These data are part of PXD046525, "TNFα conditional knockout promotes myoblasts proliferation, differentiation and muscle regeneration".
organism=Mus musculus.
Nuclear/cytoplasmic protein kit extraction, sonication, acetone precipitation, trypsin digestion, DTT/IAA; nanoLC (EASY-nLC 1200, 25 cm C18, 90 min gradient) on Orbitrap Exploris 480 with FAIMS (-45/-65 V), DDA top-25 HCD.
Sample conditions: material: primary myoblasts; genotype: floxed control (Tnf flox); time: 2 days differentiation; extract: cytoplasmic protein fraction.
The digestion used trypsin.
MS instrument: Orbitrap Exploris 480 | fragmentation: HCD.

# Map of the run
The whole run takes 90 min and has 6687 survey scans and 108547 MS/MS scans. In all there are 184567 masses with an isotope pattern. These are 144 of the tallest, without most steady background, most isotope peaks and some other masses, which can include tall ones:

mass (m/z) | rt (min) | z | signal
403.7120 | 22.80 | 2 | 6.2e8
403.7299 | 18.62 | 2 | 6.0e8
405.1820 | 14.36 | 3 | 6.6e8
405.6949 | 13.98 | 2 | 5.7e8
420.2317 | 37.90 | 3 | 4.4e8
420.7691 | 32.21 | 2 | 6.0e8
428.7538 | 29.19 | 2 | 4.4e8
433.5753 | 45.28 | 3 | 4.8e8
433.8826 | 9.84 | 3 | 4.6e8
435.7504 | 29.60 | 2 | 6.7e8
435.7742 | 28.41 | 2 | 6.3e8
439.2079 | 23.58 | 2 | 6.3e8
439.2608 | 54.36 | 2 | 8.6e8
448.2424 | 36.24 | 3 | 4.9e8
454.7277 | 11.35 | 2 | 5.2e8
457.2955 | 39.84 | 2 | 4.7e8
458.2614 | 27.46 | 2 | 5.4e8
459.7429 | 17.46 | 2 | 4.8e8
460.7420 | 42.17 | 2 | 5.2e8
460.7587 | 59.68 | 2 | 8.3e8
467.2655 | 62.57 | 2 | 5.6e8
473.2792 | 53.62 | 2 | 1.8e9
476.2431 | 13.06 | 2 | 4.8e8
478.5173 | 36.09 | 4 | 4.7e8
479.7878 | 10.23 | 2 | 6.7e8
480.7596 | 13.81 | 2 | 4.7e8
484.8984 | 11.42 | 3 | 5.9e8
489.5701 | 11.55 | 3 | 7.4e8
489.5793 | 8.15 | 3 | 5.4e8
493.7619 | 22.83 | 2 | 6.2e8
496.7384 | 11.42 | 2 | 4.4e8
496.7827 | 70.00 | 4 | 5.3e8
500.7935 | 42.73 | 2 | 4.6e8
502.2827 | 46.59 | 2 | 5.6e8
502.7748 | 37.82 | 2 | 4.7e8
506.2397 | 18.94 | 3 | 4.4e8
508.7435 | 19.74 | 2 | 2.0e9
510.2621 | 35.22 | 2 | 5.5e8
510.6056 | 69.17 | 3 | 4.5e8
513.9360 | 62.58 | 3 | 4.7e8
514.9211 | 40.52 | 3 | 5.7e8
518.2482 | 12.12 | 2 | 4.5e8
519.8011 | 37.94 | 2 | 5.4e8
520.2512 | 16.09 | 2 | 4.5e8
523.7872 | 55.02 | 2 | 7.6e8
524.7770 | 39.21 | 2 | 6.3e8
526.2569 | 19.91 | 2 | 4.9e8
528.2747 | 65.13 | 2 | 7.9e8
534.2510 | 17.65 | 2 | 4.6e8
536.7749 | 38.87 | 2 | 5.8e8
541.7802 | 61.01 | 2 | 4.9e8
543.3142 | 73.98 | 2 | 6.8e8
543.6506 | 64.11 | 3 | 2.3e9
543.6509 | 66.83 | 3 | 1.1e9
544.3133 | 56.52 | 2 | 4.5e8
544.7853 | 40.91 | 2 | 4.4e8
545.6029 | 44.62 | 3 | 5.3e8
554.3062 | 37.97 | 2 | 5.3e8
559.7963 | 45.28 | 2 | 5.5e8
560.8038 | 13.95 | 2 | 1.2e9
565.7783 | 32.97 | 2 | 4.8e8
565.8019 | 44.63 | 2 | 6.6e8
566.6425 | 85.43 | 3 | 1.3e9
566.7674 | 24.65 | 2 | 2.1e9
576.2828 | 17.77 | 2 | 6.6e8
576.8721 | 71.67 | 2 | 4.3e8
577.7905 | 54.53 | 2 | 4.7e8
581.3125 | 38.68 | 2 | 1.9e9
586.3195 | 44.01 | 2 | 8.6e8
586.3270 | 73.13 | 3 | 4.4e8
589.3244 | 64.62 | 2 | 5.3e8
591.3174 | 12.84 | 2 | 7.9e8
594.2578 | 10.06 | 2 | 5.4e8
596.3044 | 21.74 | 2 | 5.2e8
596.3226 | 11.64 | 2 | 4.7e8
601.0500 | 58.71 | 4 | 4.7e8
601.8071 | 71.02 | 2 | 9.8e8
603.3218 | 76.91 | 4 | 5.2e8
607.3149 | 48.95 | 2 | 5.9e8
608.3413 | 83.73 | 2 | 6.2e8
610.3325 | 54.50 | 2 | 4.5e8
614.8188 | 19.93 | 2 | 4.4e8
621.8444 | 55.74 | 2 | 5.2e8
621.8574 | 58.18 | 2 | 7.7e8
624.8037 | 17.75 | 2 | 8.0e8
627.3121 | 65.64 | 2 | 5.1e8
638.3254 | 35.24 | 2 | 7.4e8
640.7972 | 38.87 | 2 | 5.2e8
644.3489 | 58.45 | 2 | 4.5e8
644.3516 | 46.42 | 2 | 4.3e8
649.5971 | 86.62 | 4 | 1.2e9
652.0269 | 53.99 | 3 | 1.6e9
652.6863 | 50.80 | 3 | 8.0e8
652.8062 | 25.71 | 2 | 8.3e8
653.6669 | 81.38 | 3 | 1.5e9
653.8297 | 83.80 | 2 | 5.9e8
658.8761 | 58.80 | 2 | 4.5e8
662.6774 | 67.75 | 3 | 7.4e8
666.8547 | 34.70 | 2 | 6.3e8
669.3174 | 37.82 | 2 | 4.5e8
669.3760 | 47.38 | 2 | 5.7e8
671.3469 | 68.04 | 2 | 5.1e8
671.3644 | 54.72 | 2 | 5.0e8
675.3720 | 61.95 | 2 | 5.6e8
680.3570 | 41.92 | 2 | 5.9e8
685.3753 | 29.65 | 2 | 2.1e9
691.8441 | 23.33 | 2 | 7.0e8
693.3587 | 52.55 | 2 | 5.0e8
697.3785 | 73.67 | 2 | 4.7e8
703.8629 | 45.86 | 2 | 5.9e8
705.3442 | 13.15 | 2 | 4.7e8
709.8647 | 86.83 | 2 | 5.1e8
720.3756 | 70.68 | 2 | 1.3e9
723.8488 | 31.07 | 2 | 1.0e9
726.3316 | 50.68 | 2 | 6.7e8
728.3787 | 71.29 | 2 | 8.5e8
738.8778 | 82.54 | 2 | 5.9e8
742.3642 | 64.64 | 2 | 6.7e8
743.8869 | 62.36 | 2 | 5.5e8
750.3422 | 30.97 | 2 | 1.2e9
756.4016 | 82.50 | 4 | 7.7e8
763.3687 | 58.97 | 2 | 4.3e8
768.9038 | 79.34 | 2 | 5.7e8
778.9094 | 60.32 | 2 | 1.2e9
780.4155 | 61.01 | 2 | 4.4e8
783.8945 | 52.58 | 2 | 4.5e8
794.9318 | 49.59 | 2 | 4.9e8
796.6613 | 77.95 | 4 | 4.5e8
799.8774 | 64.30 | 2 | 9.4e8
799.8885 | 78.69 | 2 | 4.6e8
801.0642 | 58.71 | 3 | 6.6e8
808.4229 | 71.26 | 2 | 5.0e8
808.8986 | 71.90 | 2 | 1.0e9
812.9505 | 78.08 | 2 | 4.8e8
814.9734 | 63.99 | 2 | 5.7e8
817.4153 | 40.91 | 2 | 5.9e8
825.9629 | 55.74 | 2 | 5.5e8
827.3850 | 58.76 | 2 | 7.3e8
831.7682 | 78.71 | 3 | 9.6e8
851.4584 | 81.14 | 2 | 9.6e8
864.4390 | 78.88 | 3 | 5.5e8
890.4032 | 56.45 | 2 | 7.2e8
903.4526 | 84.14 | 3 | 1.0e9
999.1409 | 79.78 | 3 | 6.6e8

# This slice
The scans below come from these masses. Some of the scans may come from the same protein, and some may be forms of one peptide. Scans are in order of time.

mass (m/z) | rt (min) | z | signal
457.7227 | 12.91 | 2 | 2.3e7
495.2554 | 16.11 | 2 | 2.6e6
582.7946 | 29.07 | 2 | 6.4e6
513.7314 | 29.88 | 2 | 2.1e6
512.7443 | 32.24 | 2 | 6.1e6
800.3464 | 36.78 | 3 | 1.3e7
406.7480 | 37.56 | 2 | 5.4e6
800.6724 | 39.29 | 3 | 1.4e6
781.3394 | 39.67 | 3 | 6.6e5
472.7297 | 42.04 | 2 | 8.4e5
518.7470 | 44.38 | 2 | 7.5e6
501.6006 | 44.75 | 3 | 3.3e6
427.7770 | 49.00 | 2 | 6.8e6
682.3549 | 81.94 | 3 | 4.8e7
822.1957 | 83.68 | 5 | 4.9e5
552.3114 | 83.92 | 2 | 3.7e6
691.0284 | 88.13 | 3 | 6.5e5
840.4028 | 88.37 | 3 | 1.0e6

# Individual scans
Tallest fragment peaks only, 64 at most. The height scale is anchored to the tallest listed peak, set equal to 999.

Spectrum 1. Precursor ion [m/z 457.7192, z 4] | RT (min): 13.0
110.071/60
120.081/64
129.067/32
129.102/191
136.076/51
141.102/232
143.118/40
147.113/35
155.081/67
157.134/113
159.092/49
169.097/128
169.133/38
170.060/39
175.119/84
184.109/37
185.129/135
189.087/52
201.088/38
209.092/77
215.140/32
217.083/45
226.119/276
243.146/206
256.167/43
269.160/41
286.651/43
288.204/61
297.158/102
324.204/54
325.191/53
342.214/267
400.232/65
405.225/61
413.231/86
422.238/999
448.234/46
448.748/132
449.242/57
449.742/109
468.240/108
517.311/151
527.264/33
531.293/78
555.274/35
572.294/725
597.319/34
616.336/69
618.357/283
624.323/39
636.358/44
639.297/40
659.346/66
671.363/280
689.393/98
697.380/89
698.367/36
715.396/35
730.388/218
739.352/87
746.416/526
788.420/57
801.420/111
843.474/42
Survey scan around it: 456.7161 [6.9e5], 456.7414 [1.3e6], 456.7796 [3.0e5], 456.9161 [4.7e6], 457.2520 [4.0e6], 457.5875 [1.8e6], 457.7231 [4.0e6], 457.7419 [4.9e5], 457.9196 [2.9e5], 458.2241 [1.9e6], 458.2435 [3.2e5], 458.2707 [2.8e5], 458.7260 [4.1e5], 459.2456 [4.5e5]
Putative peptide: WATHGEPNPVN(+0.98)SHPQR
ID confidence: 0.65
Alternative assignments: -
What each peak is: {"175.119": "y1", "400.232": "y3", "624.323": "y5", "739.352": "y6", "468.240": "y8++", "110.071": "immonium H", "159.092": "immonium W"}

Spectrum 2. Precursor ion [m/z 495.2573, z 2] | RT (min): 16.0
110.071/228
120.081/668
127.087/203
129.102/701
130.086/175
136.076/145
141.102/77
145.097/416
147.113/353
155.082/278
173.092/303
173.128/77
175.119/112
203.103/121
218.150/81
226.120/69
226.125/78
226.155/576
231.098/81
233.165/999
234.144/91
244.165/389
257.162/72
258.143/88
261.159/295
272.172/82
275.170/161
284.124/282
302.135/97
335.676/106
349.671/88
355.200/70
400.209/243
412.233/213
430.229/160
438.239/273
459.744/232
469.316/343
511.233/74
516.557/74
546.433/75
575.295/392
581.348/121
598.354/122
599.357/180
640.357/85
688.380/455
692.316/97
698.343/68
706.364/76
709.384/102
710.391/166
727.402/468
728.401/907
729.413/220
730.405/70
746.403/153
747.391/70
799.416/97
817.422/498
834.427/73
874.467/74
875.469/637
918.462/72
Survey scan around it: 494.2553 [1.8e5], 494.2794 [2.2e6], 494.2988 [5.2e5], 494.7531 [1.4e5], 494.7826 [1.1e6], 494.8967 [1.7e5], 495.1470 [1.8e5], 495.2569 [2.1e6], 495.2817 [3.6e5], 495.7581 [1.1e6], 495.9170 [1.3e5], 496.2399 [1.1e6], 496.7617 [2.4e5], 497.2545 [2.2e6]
Putative peptide: ATELYHQK
ID confidence: 0.99
Alternative assignments: -
What each peak is: {"147.113": "y1", "275.170": "y2", "412.233": "y3", "575.295": "y4", "688.380": "y5", "817.422": "y6", "918.462": "y7", "459.744": "y7++", "173.092": "b2", "302.135": "b3", "129.102": "y1-H2O", "130.086": "y1-NH3", "257.162": "y2-H2O", "258.143": "y2-NH3", "799.416": "y6-H2O", "400.209": "y6-H2O++", "155.082": "b2-H2O", "284.124": "b3-H2O", "145.097": "a2", "110.071": "immonium H", "136.076": "immonium Y"}

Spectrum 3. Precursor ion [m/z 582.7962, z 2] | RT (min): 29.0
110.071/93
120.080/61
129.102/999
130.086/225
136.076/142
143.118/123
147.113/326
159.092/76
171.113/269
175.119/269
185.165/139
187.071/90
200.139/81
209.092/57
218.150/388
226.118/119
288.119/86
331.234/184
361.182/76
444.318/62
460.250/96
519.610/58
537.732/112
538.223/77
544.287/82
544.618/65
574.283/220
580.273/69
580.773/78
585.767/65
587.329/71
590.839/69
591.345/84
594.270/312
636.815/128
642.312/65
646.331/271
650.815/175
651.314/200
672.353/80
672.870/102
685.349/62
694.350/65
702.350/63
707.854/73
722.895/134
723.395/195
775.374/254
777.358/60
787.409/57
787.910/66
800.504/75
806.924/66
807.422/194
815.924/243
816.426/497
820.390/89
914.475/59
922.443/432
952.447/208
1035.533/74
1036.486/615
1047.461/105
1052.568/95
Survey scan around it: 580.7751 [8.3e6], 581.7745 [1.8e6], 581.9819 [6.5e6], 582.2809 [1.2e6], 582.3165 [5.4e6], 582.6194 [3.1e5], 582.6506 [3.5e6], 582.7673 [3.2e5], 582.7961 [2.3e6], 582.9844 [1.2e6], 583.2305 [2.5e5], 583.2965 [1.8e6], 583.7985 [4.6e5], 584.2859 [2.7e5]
Putative peptide: KNFEWVADR
ID confidence: 0.99
Alternative assignments: -
What each peak is: {"175.119": "y1", "361.182": "y3", "460.250": "y4", "646.331": "y5", "775.374": "y6", "922.443": "y7", "1036.486": "y8", "226.118": "b2-NH3", "574.283": "p-NH3++", "120.080": "immonium F", "159.092": "immonium W"}

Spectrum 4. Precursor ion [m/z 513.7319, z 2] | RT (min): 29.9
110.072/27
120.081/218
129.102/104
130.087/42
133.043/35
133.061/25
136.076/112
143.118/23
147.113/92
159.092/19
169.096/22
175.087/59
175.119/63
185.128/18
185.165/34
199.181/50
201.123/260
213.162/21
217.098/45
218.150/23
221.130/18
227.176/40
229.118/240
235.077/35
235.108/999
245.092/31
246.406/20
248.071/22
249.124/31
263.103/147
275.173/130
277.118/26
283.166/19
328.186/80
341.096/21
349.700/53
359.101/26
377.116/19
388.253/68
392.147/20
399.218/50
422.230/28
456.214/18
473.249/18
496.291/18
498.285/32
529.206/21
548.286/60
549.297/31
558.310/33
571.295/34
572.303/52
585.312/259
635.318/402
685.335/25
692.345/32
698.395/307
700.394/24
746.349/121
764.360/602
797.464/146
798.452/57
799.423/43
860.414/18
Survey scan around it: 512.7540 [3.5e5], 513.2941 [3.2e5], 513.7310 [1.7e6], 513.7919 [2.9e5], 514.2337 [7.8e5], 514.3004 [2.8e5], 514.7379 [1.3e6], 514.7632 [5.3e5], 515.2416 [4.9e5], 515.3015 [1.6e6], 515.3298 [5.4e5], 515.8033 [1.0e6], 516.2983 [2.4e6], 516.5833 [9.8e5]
Putative peptide: DFESC(+57.02)LGAK
ID confidence: 0.99
Alternative assignments: -
What each peak is: {"147.113": "y1", "218.150": "y2", "275.173": "y3", "388.253": "y4", "548.286": "y5", "635.318": "y6", "764.360": "y7", "456.214": "y8++", "263.103": "b2", "392.147": "b3", "129.102": "y1-H2O", "130.087": "y1-NH3", "201.123": "y2-NH3", "746.349": "y7-H2O", "245.092": "b2-H2O", "235.108": "a2", "248.071": "int(SC(+57.02))", "249.124": "int(FE-CO)", "277.118": "int(FE)", "120.081": "immonium F", "133.043": "immonium C(cam)"}

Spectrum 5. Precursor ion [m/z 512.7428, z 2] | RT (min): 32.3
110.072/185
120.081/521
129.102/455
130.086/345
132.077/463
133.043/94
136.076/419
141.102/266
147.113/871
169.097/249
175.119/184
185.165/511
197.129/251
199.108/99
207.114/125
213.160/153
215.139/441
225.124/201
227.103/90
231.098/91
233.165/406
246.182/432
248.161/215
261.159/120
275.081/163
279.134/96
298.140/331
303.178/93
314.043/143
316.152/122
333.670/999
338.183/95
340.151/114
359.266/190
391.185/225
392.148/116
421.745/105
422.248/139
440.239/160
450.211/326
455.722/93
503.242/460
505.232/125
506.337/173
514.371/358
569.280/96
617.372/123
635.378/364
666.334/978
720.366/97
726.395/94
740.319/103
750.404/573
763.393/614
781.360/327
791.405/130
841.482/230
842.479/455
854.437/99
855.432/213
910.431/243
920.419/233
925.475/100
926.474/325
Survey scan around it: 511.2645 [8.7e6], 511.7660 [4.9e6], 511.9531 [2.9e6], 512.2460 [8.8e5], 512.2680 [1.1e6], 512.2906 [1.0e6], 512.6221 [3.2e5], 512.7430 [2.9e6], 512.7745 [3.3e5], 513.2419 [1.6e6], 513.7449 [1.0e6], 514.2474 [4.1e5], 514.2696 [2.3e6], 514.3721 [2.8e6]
Putative peptide: NC(+57.02)DEFLVK
ID confidence: 0.99
Alternative assignments: -
What each peak is: {"147.113": "y1", "246.182": "y2", "359.266": "y3", "506.337": "y4", "635.378": "y5", "750.404": "y6", "910.431": "y7", "455.722": "y7++", "275.081": "b2", "129.102": "y1-H2O", "130.086": "y1-NH3", "617.372": "y5-H2O", "392.148": "int(DEF)", "505.232": "int(DEFL)", "120.081": "immonium F", "133.043": "immonium C(cam)"}

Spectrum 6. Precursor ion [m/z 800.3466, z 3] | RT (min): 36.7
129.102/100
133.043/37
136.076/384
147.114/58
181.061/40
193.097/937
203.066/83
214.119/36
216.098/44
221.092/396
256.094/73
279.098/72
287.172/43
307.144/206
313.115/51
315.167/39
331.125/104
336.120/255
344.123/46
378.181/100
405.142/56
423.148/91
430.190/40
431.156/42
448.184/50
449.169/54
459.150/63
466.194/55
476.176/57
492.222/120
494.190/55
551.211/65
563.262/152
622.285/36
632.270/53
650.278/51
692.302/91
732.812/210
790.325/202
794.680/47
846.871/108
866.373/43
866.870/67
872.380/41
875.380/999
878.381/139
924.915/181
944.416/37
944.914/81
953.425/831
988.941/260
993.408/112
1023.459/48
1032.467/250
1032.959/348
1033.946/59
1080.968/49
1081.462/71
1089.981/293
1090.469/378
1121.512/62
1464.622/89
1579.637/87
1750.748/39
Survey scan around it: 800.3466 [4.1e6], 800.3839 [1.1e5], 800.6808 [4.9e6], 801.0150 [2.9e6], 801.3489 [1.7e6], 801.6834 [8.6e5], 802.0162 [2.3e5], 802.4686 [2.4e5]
Putative peptide: GYDSAGVGLDGGNDKDWEANAC(+57.02)K
ID confidence: 0.99
Alternative assignments: -
What each peak is: {"147.114": "y1", "307.144": "y2", "378.181": "y3", "492.222": "y4", "563.262": "y5", "692.302": "y6", "878.381": "y7", "993.408": "y8", "1121.512": "y9", "1464.622": "y13", "732.812": "y13++", "1579.637": "y14", "790.325": "y14++", "846.871": "y15++", "875.380": "y16++", "924.915": "y17++", "953.425": "y18++", "988.941": "y19++", "1032.467": "y20++", "1089.981": "y21++", "221.092": "b2", "336.120": "b3", "423.148": "b4", "494.190": "b5", "551.211": "b6", "650.278": "b7", "129.102": "y1-H2O", "866.373": "y16-H2O++", "866.870": "y16-NH3++", "944.416": "y18-H2O++", "944.914": "y18-NH3++", "1023.459": "y20-H2O++", "1080.968": "y21-H2O++", "1081.462": "y21-NH3++", "405.142": "b4-H2O", "476.176": "b5-H2O", "632.270": "b7-H2O", "193.097": "a2", "466.194": "a5", "622.285": "a7", "794.680": "p-NH3+++", "203.066": "int(DS)", "214.119": "int(GVG)", "216.098": "int(SAG)", "279.098": "int(YD)", "315.167": "int(SAGV)", "331.125": "int(DSAG)", "344.123": "int(DGGN)", "431.156": "int(DWE)", "133.043": "immonium C(cam)", "136.076": "immonium Y", "1032.959": "y20++ isotope"}

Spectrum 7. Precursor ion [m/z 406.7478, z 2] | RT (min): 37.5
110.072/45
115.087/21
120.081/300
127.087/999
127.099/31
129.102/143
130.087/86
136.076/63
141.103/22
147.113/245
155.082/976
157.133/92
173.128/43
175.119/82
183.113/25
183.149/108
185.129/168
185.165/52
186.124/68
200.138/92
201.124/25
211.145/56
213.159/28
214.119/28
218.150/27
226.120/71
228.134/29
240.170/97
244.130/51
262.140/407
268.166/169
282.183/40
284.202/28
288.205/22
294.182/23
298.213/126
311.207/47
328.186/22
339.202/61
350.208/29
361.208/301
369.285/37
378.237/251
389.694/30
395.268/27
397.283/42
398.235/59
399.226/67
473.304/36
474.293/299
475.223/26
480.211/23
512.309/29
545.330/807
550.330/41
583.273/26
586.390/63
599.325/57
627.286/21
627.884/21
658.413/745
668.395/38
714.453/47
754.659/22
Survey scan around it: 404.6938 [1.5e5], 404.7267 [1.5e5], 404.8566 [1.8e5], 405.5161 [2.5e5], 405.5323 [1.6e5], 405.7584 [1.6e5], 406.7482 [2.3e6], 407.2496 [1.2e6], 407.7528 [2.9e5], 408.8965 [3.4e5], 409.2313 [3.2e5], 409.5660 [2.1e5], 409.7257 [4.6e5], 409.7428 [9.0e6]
Putative peptide: GPLALVDK
ID confidence: 0.99
Alternative assignments: -
What each peak is: {"147.113": "y1", "262.140": "y2", "361.208": "y3", "474.293": "y4", "545.330": "y5", "658.413": "y6", "378.237": "y7++", "155.082": "b2", "268.166": "b3", "339.202": "b4", "129.102": "y1-H2O", "130.087": "y1-NH3", "244.130": "y2-H2O", "127.087": "a2", "240.170": "a3", "311.207": "a4", "398.235": "p-NH3++", "157.133": "int(LA-CO)", "183.149": "int(PL-CO)", "185.129": "int(LA)", "185.165": "int(LV-CO)", "211.145": "int(PL)", "213.159": "int(LV)", "282.183": "int(PLA)", "298.213": "int(LAL)", "328.186": "int(LVD)", "395.268": "int(PLAL)", "397.283": "int(LALV)", "399.226": "int(ALVD)"}

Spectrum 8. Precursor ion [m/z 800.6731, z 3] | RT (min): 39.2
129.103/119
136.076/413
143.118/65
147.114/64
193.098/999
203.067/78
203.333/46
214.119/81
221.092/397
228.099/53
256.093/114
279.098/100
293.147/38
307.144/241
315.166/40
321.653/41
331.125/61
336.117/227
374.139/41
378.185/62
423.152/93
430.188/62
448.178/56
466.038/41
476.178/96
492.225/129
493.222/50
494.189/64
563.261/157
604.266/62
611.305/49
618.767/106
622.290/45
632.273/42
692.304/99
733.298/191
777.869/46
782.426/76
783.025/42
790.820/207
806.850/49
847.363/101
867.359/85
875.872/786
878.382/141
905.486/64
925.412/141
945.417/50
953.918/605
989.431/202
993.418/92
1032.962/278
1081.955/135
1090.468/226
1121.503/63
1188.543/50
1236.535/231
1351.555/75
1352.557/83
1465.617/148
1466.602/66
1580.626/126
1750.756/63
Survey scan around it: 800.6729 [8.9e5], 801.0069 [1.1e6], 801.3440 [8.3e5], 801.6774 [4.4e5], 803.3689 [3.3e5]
Compared with scan 6, the neutral mass is about 0.98 Da heavier. The peaks in common include scan 6's y2, y3, y4, y5, y6, y7, y8 and y9. Moved by the same mass, divided by the ion's charge: scan 6's y13 to 1465.617, y13++ to 733.298, y14 to 1580.626, y14++ to 790.820, y15++ to 847.363.
Putative peptide: GYDSAGVGLDGGN(+0.98)DKDWEANAC(+57.02)K
ID confidence: 0.98
Alternative assignments: -
What each peak is: {"147.114": "y1", "307.144": "y2", "378.185": "y3", "492.225": "y4", "563.261": "y5", "692.304": "y6", "878.382": "y7", "993.418": "y8", "1121.503": "y9", "1236.535": "y10", "618.767": "y10++", "1351.555": "y11", "1465.617": "y13", "733.298": "y13++", "1580.626": "y14", "790.820": "y14++", "847.363": "y15++", "1750.756": "y16", "875.872": "y16++", "925.412": "y17++", "953.918": "y18++", "989.431": "y19++", "1032.962": "y20++", "1090.468": "y21++", "221.092": "b2", "336.117": "b3", "423.152": "b4", "494.189": "b5", "129.103": "y1-H2O", "867.359": "y16-NH3++", "945.417": "y18-NH3++", "1081.955": "y21-NH3++", "476.178": "b5-H2O", "632.273": "b7-H2O", "193.098": "a2", "203.067": "int(DS)", "214.119": "int(GVG)", "279.098": "int(YD)", "315.166": "int(SAGV)", "331.125": "int(DSAG)", "136.076": "immonium Y", "1352.557": "y11 isotope"}

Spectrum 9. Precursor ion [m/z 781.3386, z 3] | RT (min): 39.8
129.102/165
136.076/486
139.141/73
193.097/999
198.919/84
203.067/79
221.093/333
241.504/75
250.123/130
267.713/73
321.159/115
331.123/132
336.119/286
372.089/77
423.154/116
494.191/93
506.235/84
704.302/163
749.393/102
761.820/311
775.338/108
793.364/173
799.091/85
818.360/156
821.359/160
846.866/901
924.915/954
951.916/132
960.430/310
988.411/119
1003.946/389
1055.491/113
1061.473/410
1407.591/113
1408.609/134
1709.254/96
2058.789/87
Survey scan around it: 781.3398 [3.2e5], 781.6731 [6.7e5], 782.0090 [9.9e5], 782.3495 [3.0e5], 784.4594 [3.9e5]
Relative to scan 6, this peptide measures about 57.02 Da lighter. The peaks in common include that scan's b2, b3, b4 and b5. Shifted by that mass: that scan's y2 to 250.123, y3 to 321.159, y5 to 506.235, y7 to 821.359, y13 to 1407.591.
Putative peptide: GYDSAGVGLDGGNDKDWEANACK
ID confidence: 0.99
Alternative assignments: -
What each peak is: {"250.123": "y2", "321.159": "y3", "506.235": "y5", "821.359": "y7", "1407.591": "y13", "704.302": "y13++", "761.820": "y14++", "818.360": "y15++", "846.866": "y16++", "924.915": "y18++", "960.430": "y19++", "1003.946": "y20++", "1061.473": "y21++", "221.093": "b2", "336.119": "b3", "423.154": "b4", "494.191": "b5", "129.102": "y1-H2O", "951.916": "y19-NH3++", "193.097": "a2", "775.338": "p-H2O+++", "203.067": "int(DS)", "331.123": "int(DSAG)", "136.076": "immonium Y"}

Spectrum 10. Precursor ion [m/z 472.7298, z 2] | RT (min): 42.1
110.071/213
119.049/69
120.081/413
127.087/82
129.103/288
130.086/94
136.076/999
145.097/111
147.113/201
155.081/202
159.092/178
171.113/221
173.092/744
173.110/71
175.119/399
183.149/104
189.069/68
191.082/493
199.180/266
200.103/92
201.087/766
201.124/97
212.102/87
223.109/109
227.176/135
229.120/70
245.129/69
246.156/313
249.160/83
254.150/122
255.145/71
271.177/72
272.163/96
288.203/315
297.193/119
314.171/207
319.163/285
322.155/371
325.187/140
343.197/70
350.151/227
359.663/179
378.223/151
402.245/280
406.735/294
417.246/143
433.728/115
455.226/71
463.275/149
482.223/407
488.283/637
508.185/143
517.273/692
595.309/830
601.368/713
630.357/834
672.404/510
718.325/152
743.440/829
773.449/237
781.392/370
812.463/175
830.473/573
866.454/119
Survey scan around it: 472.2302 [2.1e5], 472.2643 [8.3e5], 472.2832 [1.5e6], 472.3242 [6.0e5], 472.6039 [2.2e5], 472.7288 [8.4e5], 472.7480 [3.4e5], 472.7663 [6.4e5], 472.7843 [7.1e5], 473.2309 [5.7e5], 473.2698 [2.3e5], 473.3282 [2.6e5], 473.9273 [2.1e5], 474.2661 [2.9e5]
Putative peptide: YWLYGDK
ID confidence: 0.99
Alternative assignments: -
What each peak is: {"147.113": "y1", "319.163": "y3", "482.223": "y4", "595.309": "y5", "781.392": "y6", "350.151": "b2", "129.103": "y1-H2O", "130.086": "y1-NH3", "322.155": "a2", "136.076": "immonium Y", "159.092": "immonium W"}

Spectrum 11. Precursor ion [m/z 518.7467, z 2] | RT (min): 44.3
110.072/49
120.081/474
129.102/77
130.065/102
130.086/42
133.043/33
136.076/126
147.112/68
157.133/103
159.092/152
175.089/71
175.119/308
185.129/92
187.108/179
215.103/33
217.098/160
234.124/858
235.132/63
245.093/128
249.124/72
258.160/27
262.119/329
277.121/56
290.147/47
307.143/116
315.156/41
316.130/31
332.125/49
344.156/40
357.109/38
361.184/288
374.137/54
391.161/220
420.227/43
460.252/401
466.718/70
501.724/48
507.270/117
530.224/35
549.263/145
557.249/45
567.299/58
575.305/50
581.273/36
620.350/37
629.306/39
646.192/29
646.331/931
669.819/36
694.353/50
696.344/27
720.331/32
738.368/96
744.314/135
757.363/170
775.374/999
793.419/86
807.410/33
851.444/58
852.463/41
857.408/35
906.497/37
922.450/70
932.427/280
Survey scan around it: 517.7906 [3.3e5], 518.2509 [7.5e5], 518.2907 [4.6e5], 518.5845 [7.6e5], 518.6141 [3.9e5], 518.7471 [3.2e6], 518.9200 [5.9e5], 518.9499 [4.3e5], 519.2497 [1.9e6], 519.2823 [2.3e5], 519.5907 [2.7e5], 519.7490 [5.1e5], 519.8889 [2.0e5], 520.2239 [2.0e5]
Relative to scan 3, this peptide measures about 128.10 Da lighter. Recurring here: that scan's y1, y3, y4, y5, y6 and y7.
Putative peptide: NFEWVADR
ID confidence: 0.99
Alternative assignments: -
What each peak is: {"175.119": "y1", "290.147": "y2", "361.184": "y3", "460.252": "y4", "646.331": "y5", "775.374": "y6", "922.450": "y7", "262.119": "b2", "391.161": "b3", "344.156": "y3-NH3", "629.306": "y5-NH3", "315.156": "y5-NH3++", "757.363": "y6-H2O", "245.093": "b2-NH3", "374.137": "b3-NH3", "234.124": "a2", "249.124": "int(FE-CO)", "277.121": "int(FE)", "316.130": "int(EW)", "120.081": "immonium F", "159.092": "immonium W"}
Probable co-eluting peptide: DVEREDIEFIC(+57.02)K, charge 3, m/z 518.25; its peaks: y1 147.112, b2 215.103, y2 307.143, y3 420.227, y4 567.299, y5 696.344, b6 744.314

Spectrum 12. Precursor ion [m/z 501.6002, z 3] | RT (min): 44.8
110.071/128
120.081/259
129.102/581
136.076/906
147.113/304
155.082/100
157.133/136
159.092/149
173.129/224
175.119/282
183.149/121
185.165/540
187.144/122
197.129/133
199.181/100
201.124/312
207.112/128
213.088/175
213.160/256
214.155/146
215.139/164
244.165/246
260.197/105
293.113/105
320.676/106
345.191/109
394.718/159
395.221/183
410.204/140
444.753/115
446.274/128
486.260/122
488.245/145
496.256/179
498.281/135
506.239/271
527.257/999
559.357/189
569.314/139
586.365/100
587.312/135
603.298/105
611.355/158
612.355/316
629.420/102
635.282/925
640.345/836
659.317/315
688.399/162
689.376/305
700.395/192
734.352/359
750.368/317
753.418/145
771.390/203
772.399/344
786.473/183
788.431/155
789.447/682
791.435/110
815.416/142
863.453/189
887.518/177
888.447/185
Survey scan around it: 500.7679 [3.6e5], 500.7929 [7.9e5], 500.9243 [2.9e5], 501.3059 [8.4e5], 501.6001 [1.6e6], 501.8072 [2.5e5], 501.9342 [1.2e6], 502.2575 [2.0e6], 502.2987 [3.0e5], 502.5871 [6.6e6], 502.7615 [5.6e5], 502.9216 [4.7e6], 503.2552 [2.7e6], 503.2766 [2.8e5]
Putative peptide: TKEVYELLDT(-18.01)PGR
ID confidence: 0.20
Alternative assignments: TKEVYELLD(-18.01)TPGR 0.10
What each peak is for the first candidate: {"175.119": "y1", "527.257": "y5", "640.345": "y6", "320.676": "y6++", "750.368": "b6", "863.453": "b7", "136.076": "immonium Y"}

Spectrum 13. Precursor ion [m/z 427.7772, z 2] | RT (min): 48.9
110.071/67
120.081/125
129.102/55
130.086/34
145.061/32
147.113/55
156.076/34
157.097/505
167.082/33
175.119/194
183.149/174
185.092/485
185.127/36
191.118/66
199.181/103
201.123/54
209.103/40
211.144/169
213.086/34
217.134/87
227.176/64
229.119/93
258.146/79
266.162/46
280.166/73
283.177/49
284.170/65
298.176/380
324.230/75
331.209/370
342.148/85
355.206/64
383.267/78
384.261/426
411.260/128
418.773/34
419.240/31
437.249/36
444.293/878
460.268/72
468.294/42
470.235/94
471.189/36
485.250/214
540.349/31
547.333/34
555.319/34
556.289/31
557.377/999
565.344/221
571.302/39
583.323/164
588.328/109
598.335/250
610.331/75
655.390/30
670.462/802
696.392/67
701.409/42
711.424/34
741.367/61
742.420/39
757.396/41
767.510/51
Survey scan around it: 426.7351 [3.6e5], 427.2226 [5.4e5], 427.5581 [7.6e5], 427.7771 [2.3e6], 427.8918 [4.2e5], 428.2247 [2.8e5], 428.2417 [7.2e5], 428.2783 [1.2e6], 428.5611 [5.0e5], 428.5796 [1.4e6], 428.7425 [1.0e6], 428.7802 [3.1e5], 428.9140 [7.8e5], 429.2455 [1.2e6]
Putative peptide: SPLLIGVR
ID confidence: 0.99
Alternative assignments: -
What each peak is: {"175.119": "y1", "331.209": "y3", "444.293": "y4", "557.377": "y5", "670.462": "y6", "767.510": "y7", "384.261": "y7++", "185.092": "b2", "298.176": "b3", "411.260": "b4", "540.349": "y5-NH3", "167.082": "b2-H2O", "280.166": "b3-H2O", "157.097": "a2", "383.267": "a4", "418.773": "p-H2O++", "183.149": "int(PL-CO)", "199.181": "int(LL-CO)", "211.144": "int(PL)", "227.176": "int(LL)", "324.230": "int(PLL)"}

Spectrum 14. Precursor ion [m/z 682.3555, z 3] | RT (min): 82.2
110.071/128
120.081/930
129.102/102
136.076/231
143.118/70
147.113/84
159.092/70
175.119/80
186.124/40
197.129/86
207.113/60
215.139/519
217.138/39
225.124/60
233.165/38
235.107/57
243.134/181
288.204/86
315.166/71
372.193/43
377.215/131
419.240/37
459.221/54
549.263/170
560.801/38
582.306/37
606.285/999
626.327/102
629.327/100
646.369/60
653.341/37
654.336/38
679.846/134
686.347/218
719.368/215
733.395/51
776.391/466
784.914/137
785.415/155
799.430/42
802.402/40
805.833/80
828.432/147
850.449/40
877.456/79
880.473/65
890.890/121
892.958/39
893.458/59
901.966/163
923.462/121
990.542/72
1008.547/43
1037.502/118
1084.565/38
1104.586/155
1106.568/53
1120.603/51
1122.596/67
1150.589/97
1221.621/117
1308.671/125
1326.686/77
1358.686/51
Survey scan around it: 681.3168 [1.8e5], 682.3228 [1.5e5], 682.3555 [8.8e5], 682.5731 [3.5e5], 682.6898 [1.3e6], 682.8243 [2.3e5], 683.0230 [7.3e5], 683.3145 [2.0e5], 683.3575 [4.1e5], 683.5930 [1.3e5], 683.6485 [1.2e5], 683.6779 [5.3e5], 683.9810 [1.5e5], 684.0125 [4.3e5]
Putative peptide: ELFSPLHALNFGIGGDTTR
ID confidence: 0.99
Alternative assignments: -
What each peak is: {"175.119": "y1", "377.215": "y3", "549.263": "y5", "606.285": "y6", "719.368": "y7", "776.391": "y8", "923.462": "y9", "1037.502": "y10", "1150.589": "y11", "1221.621": "y12", "1358.686": "y13", "679.846": "y13++", "784.914": "y15++", "828.432": "y16++", "901.966": "y17++", "243.134": "b2", "1008.547": "b9", "1122.596": "b10", "1326.686": "b12", "892.958": "y17-H2O++", "893.458": "y17-NH3++", "225.124": "b2-H2O", "372.193": "b3-H2O", "459.221": "b4-H2O", "877.456": "b8-H2O", "990.542": "b9-H2O", "1104.586": "b10-H2O", "626.327": "b11-H2O++", "1308.671": "b12-H2O", "215.139": "a2", "207.113": "int(FS-CO)", "235.107": "int(FS)", "419.240": "int(PLHA)", "646.369": "int(PLHALN)", "110.071": "immonium H", "120.081": "immonium F", "785.415": "y15++ isotope"}

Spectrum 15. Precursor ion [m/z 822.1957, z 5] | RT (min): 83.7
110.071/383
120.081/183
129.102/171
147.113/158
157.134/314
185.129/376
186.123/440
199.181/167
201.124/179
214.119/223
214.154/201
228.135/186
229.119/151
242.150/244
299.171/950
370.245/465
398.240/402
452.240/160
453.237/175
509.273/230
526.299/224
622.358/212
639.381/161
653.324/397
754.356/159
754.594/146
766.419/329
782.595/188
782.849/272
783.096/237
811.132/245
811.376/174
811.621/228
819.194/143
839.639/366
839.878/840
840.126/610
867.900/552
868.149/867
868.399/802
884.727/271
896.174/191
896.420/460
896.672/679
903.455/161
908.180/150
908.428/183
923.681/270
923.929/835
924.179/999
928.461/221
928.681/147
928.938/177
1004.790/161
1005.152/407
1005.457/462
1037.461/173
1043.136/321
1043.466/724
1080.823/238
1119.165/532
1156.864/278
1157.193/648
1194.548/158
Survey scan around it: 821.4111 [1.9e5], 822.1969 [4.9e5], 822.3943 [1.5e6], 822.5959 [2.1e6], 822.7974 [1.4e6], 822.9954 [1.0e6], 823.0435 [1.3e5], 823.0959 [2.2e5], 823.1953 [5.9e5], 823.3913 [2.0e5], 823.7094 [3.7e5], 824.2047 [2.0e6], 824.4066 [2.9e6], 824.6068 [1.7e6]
Putative peptide: LANVQLLDIDGGFVHSDGAISC(+57.02)HDM(+15.99)FDFLHLTGGGYAK
ID confidence: 0.90
Alternative assignments: -
What each peak is: {"147.113": "y1", "653.324": "y7", "766.419": "y8", "903.455": "y9", "452.240": "y9++", "884.727": "y24+++", "1004.790": "y28+++", "1043.136": "y29+++", "1080.823": "y30+++", "1119.165": "y31+++", "1156.864": "y32+++", "1194.548": "y33+++", "185.129": "b2", "299.171": "b3", "398.240": "b4", "526.299": "b5", "639.381": "b6", "129.102": "y1-H2O", "201.124": "y2-NH3", "509.273": "b5-NH3", "622.358": "b6-NH3", "157.134": "a2", "370.245": "a4", "242.150": "int(GAI)", "110.071": "immonium H", "120.081": "immonium F", "1043.466": "y29+++ isotope", "1157.193": "y32+++ isotope"}

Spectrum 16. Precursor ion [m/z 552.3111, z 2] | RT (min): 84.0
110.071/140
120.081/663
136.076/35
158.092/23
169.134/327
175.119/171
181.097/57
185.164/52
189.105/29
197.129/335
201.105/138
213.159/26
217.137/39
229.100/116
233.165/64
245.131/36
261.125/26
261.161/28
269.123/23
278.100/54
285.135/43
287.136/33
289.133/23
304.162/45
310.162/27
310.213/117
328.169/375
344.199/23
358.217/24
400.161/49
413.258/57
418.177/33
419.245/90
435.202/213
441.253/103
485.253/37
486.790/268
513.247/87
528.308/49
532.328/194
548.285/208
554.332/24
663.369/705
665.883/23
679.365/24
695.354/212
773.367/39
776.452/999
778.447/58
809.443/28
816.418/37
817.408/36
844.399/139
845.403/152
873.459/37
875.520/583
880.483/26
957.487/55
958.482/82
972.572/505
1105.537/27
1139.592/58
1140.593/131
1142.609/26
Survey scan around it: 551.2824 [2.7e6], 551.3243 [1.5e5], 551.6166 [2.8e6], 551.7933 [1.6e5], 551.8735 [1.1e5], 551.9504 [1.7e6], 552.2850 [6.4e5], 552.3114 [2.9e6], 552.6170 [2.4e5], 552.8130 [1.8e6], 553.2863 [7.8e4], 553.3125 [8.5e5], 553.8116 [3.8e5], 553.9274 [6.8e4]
Putative peptide: MPVIMIIMR
ID confidence: 0.99
Alternative assignments: -
What each peak is: {"175.119": "y1", "419.245": "y3", "532.328": "y4", "663.369": "y5", "776.452": "y6", "875.520": "y7", "972.572": "y8", "486.790": "y8++", "229.100": "b2", "328.169": "b3", "441.253": "b4", "158.092": "y1-NH3", "289.133": "y2-NH3", "310.162": "b3-H2O", "201.105": "a2", "413.258": "a4", "169.134": "int(PV-CO)", "185.164": "int(VI-CO)", "197.129": "int(PV)", "213.159": "int(VI)", "217.137": "int(IM-CO)", "245.131": "int(IM)", "310.213": "int(PVI)", "344.199": "int(VIM)", "358.217": "int(IMI)"}

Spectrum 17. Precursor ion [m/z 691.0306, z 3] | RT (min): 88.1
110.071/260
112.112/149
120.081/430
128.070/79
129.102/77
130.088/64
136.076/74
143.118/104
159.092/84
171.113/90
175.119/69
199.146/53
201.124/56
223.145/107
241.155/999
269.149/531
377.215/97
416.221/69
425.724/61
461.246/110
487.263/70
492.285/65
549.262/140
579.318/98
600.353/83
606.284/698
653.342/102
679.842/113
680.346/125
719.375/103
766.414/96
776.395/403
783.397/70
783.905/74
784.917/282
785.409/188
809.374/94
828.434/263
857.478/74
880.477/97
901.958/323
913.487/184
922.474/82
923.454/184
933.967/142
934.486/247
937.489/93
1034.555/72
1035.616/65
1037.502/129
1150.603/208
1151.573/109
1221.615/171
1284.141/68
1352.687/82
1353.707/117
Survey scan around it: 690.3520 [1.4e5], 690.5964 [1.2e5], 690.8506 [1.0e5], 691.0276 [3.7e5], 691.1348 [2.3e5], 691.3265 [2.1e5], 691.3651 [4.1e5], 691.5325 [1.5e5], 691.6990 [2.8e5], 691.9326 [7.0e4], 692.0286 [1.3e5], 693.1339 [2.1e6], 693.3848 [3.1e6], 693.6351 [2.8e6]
Against scan 14, the neutral mass is about 26.03 Da heavier. Recurring here: scan 14's y9, y10, y11, y12, y13++, y15++, y16++ and y17++. Shifted by that mass: that scan's b9 to 1034.555, b12 to 1352.687.
Putative peptide: (+26.02)-ELFSPLHALNFGIGGDTTR
ID confidence: 0.85
Alternative assignments: -
What each peak is: {"175.119": "y1", "377.215": "y3", "549.262": "y5", "606.284": "y6", "719.375": "y7", "776.395": "y8", "923.454": "y9", "1037.502": "y10", "1150.603": "y11", "1221.615": "y12", "679.842": "y13++", "784.917": "y15++", "828.434": "y16++", "901.958": "y17++", "269.149": "b2", "416.221": "b3", "425.724": "b7++", "461.246": "b8++", "1034.555": "b9", "1352.687": "b12", "128.070": "a1", "241.155": "a2", "143.118": "int(GI-CO)", "171.113": "int(GI)", "110.071": "immonium H", "120.081": "immonium F", "680.346": "y13++ isotope"}

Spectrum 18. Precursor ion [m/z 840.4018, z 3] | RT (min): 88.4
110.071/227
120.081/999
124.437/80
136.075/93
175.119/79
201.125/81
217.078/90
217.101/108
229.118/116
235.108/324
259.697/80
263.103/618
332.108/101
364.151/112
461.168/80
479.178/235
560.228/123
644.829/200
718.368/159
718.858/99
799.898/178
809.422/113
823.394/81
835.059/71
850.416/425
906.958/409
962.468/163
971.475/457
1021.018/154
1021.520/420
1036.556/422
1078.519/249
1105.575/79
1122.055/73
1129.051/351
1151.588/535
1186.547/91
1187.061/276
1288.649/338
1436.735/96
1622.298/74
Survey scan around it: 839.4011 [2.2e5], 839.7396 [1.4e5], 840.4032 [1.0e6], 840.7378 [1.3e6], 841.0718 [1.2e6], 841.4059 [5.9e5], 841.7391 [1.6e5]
Putative peptide: FDTDVELTYFHN(+0.98)GGILNYMIR
ID confidence: 0.99
Alternative assignments: -
What each peak is: {"175.119": "y1", "809.422": "y6", "1036.556": "y9", "1151.588": "y10", "1288.649": "y11", "644.829": "y11++", "718.368": "y12++", "799.898": "y13++", "850.416": "y14++", "906.958": "y15++", "971.475": "y16++", "1021.018": "y17++", "1078.519": "y18++", "1129.051": "y19++", "1186.547": "y20++", "263.103": "b2", "364.151": "b3", "479.178": "b4", "962.468": "y16-H2O++", "461.168": "b4-H2O", "560.228": "b5-H2O", "235.108": "a2", "201.125": "int(VE-CO)", "229.118": "int(VE)", "332.108": "int(DTD)", "110.071": "immonium H", "120.081": "immonium F", "136.075": "immonium Y"}

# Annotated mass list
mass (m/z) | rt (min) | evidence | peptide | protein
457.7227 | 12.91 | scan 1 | WATHGEPNPVN(+0.98)SHPQR (uncertain) | Gfpt1, if the peptide is right
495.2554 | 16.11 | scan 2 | ATELYHQK | Gfpt1
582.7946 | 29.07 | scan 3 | KNFEWVADR | Paics
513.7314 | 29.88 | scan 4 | DFESC(+57.02)LGAK | Aco1
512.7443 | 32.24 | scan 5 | NC(+57.02)DEFLVK | Aco1
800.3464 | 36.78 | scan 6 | GYDSAGVGLDGGNDKDWEANAC(+57.02)K | Gfpt1
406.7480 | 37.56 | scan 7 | GPLALVDK | Gfpt1 (or a close relative)
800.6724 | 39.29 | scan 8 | GYDSAGVGLDGGN(+0.98)DKDWEANAC(+57.02)K | Gfpt1
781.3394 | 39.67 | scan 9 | GYDSAGVGLDGGNDKDWEANACK | Gfpt1
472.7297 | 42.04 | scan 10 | YWLYGDK | Zdhhc6
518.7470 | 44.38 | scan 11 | NFEWVADR | Paics
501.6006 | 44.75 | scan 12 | TKEVYELLDT(-18.01)PGR (only a guess) | Paics, if the peptide is right
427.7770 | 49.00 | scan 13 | SPLLIGVR | Gfpt1 (or a close relative)
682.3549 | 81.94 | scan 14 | ELFSPLHALNFGIGGDTTR | Pafah1b2
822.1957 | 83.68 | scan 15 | LANVQLLDIDGGFVHSDGAISC(+57.02)HDM(+15.99)FDFLHLTGGGYAK | Pafah1b2
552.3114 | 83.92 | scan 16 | MPVIMIIMR | Gfpt1
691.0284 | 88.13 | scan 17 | (+26.02)-ELFSPLHALNFGIGGDTTR | Pafah1b2
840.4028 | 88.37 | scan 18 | FDTDVELTYFHN(+0.98)GGILNYMIR | Aco1

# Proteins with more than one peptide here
- Scans 2, 6, 7, 8, 9, 13 and 16: 5 peptides of Glutamine--fructose-6-phosphate aminotransferase [isomerizing] 1 (Gfpt1, P47856). These scans cover residues 34-56, 205-212, 547-554, 594-601 and 603-611 of its 697 residues. 2 of the peptides could also come from a close relative. Scan 1 may belong here too.
- Scans 3 and 11: 2 peptides of Bifunctional phosphoribosylaminoimidazole carboxylase/phosphoribosylaminoimidazole succinocarboxamide synthetase (Paics, Q9DCL9). These scans cover residues 247-255 of its 425 residues. Scan 12 may belong here too.
- Scans 4, 5 and 18: 3 peptides of Cytoplasmic aconitate hydratase (Aco1, P28271). These scans cover residues 49-56, 388-396 and 865-885 of its 889 residues.
- Scans 14, 15 and 17: 2 peptides of Platelet-activating factor acetylhydrolase IB subunit alpha2 (Pafah1b2, Q61206). These scans cover residues 61-79 and 167-204 of its 229 residues.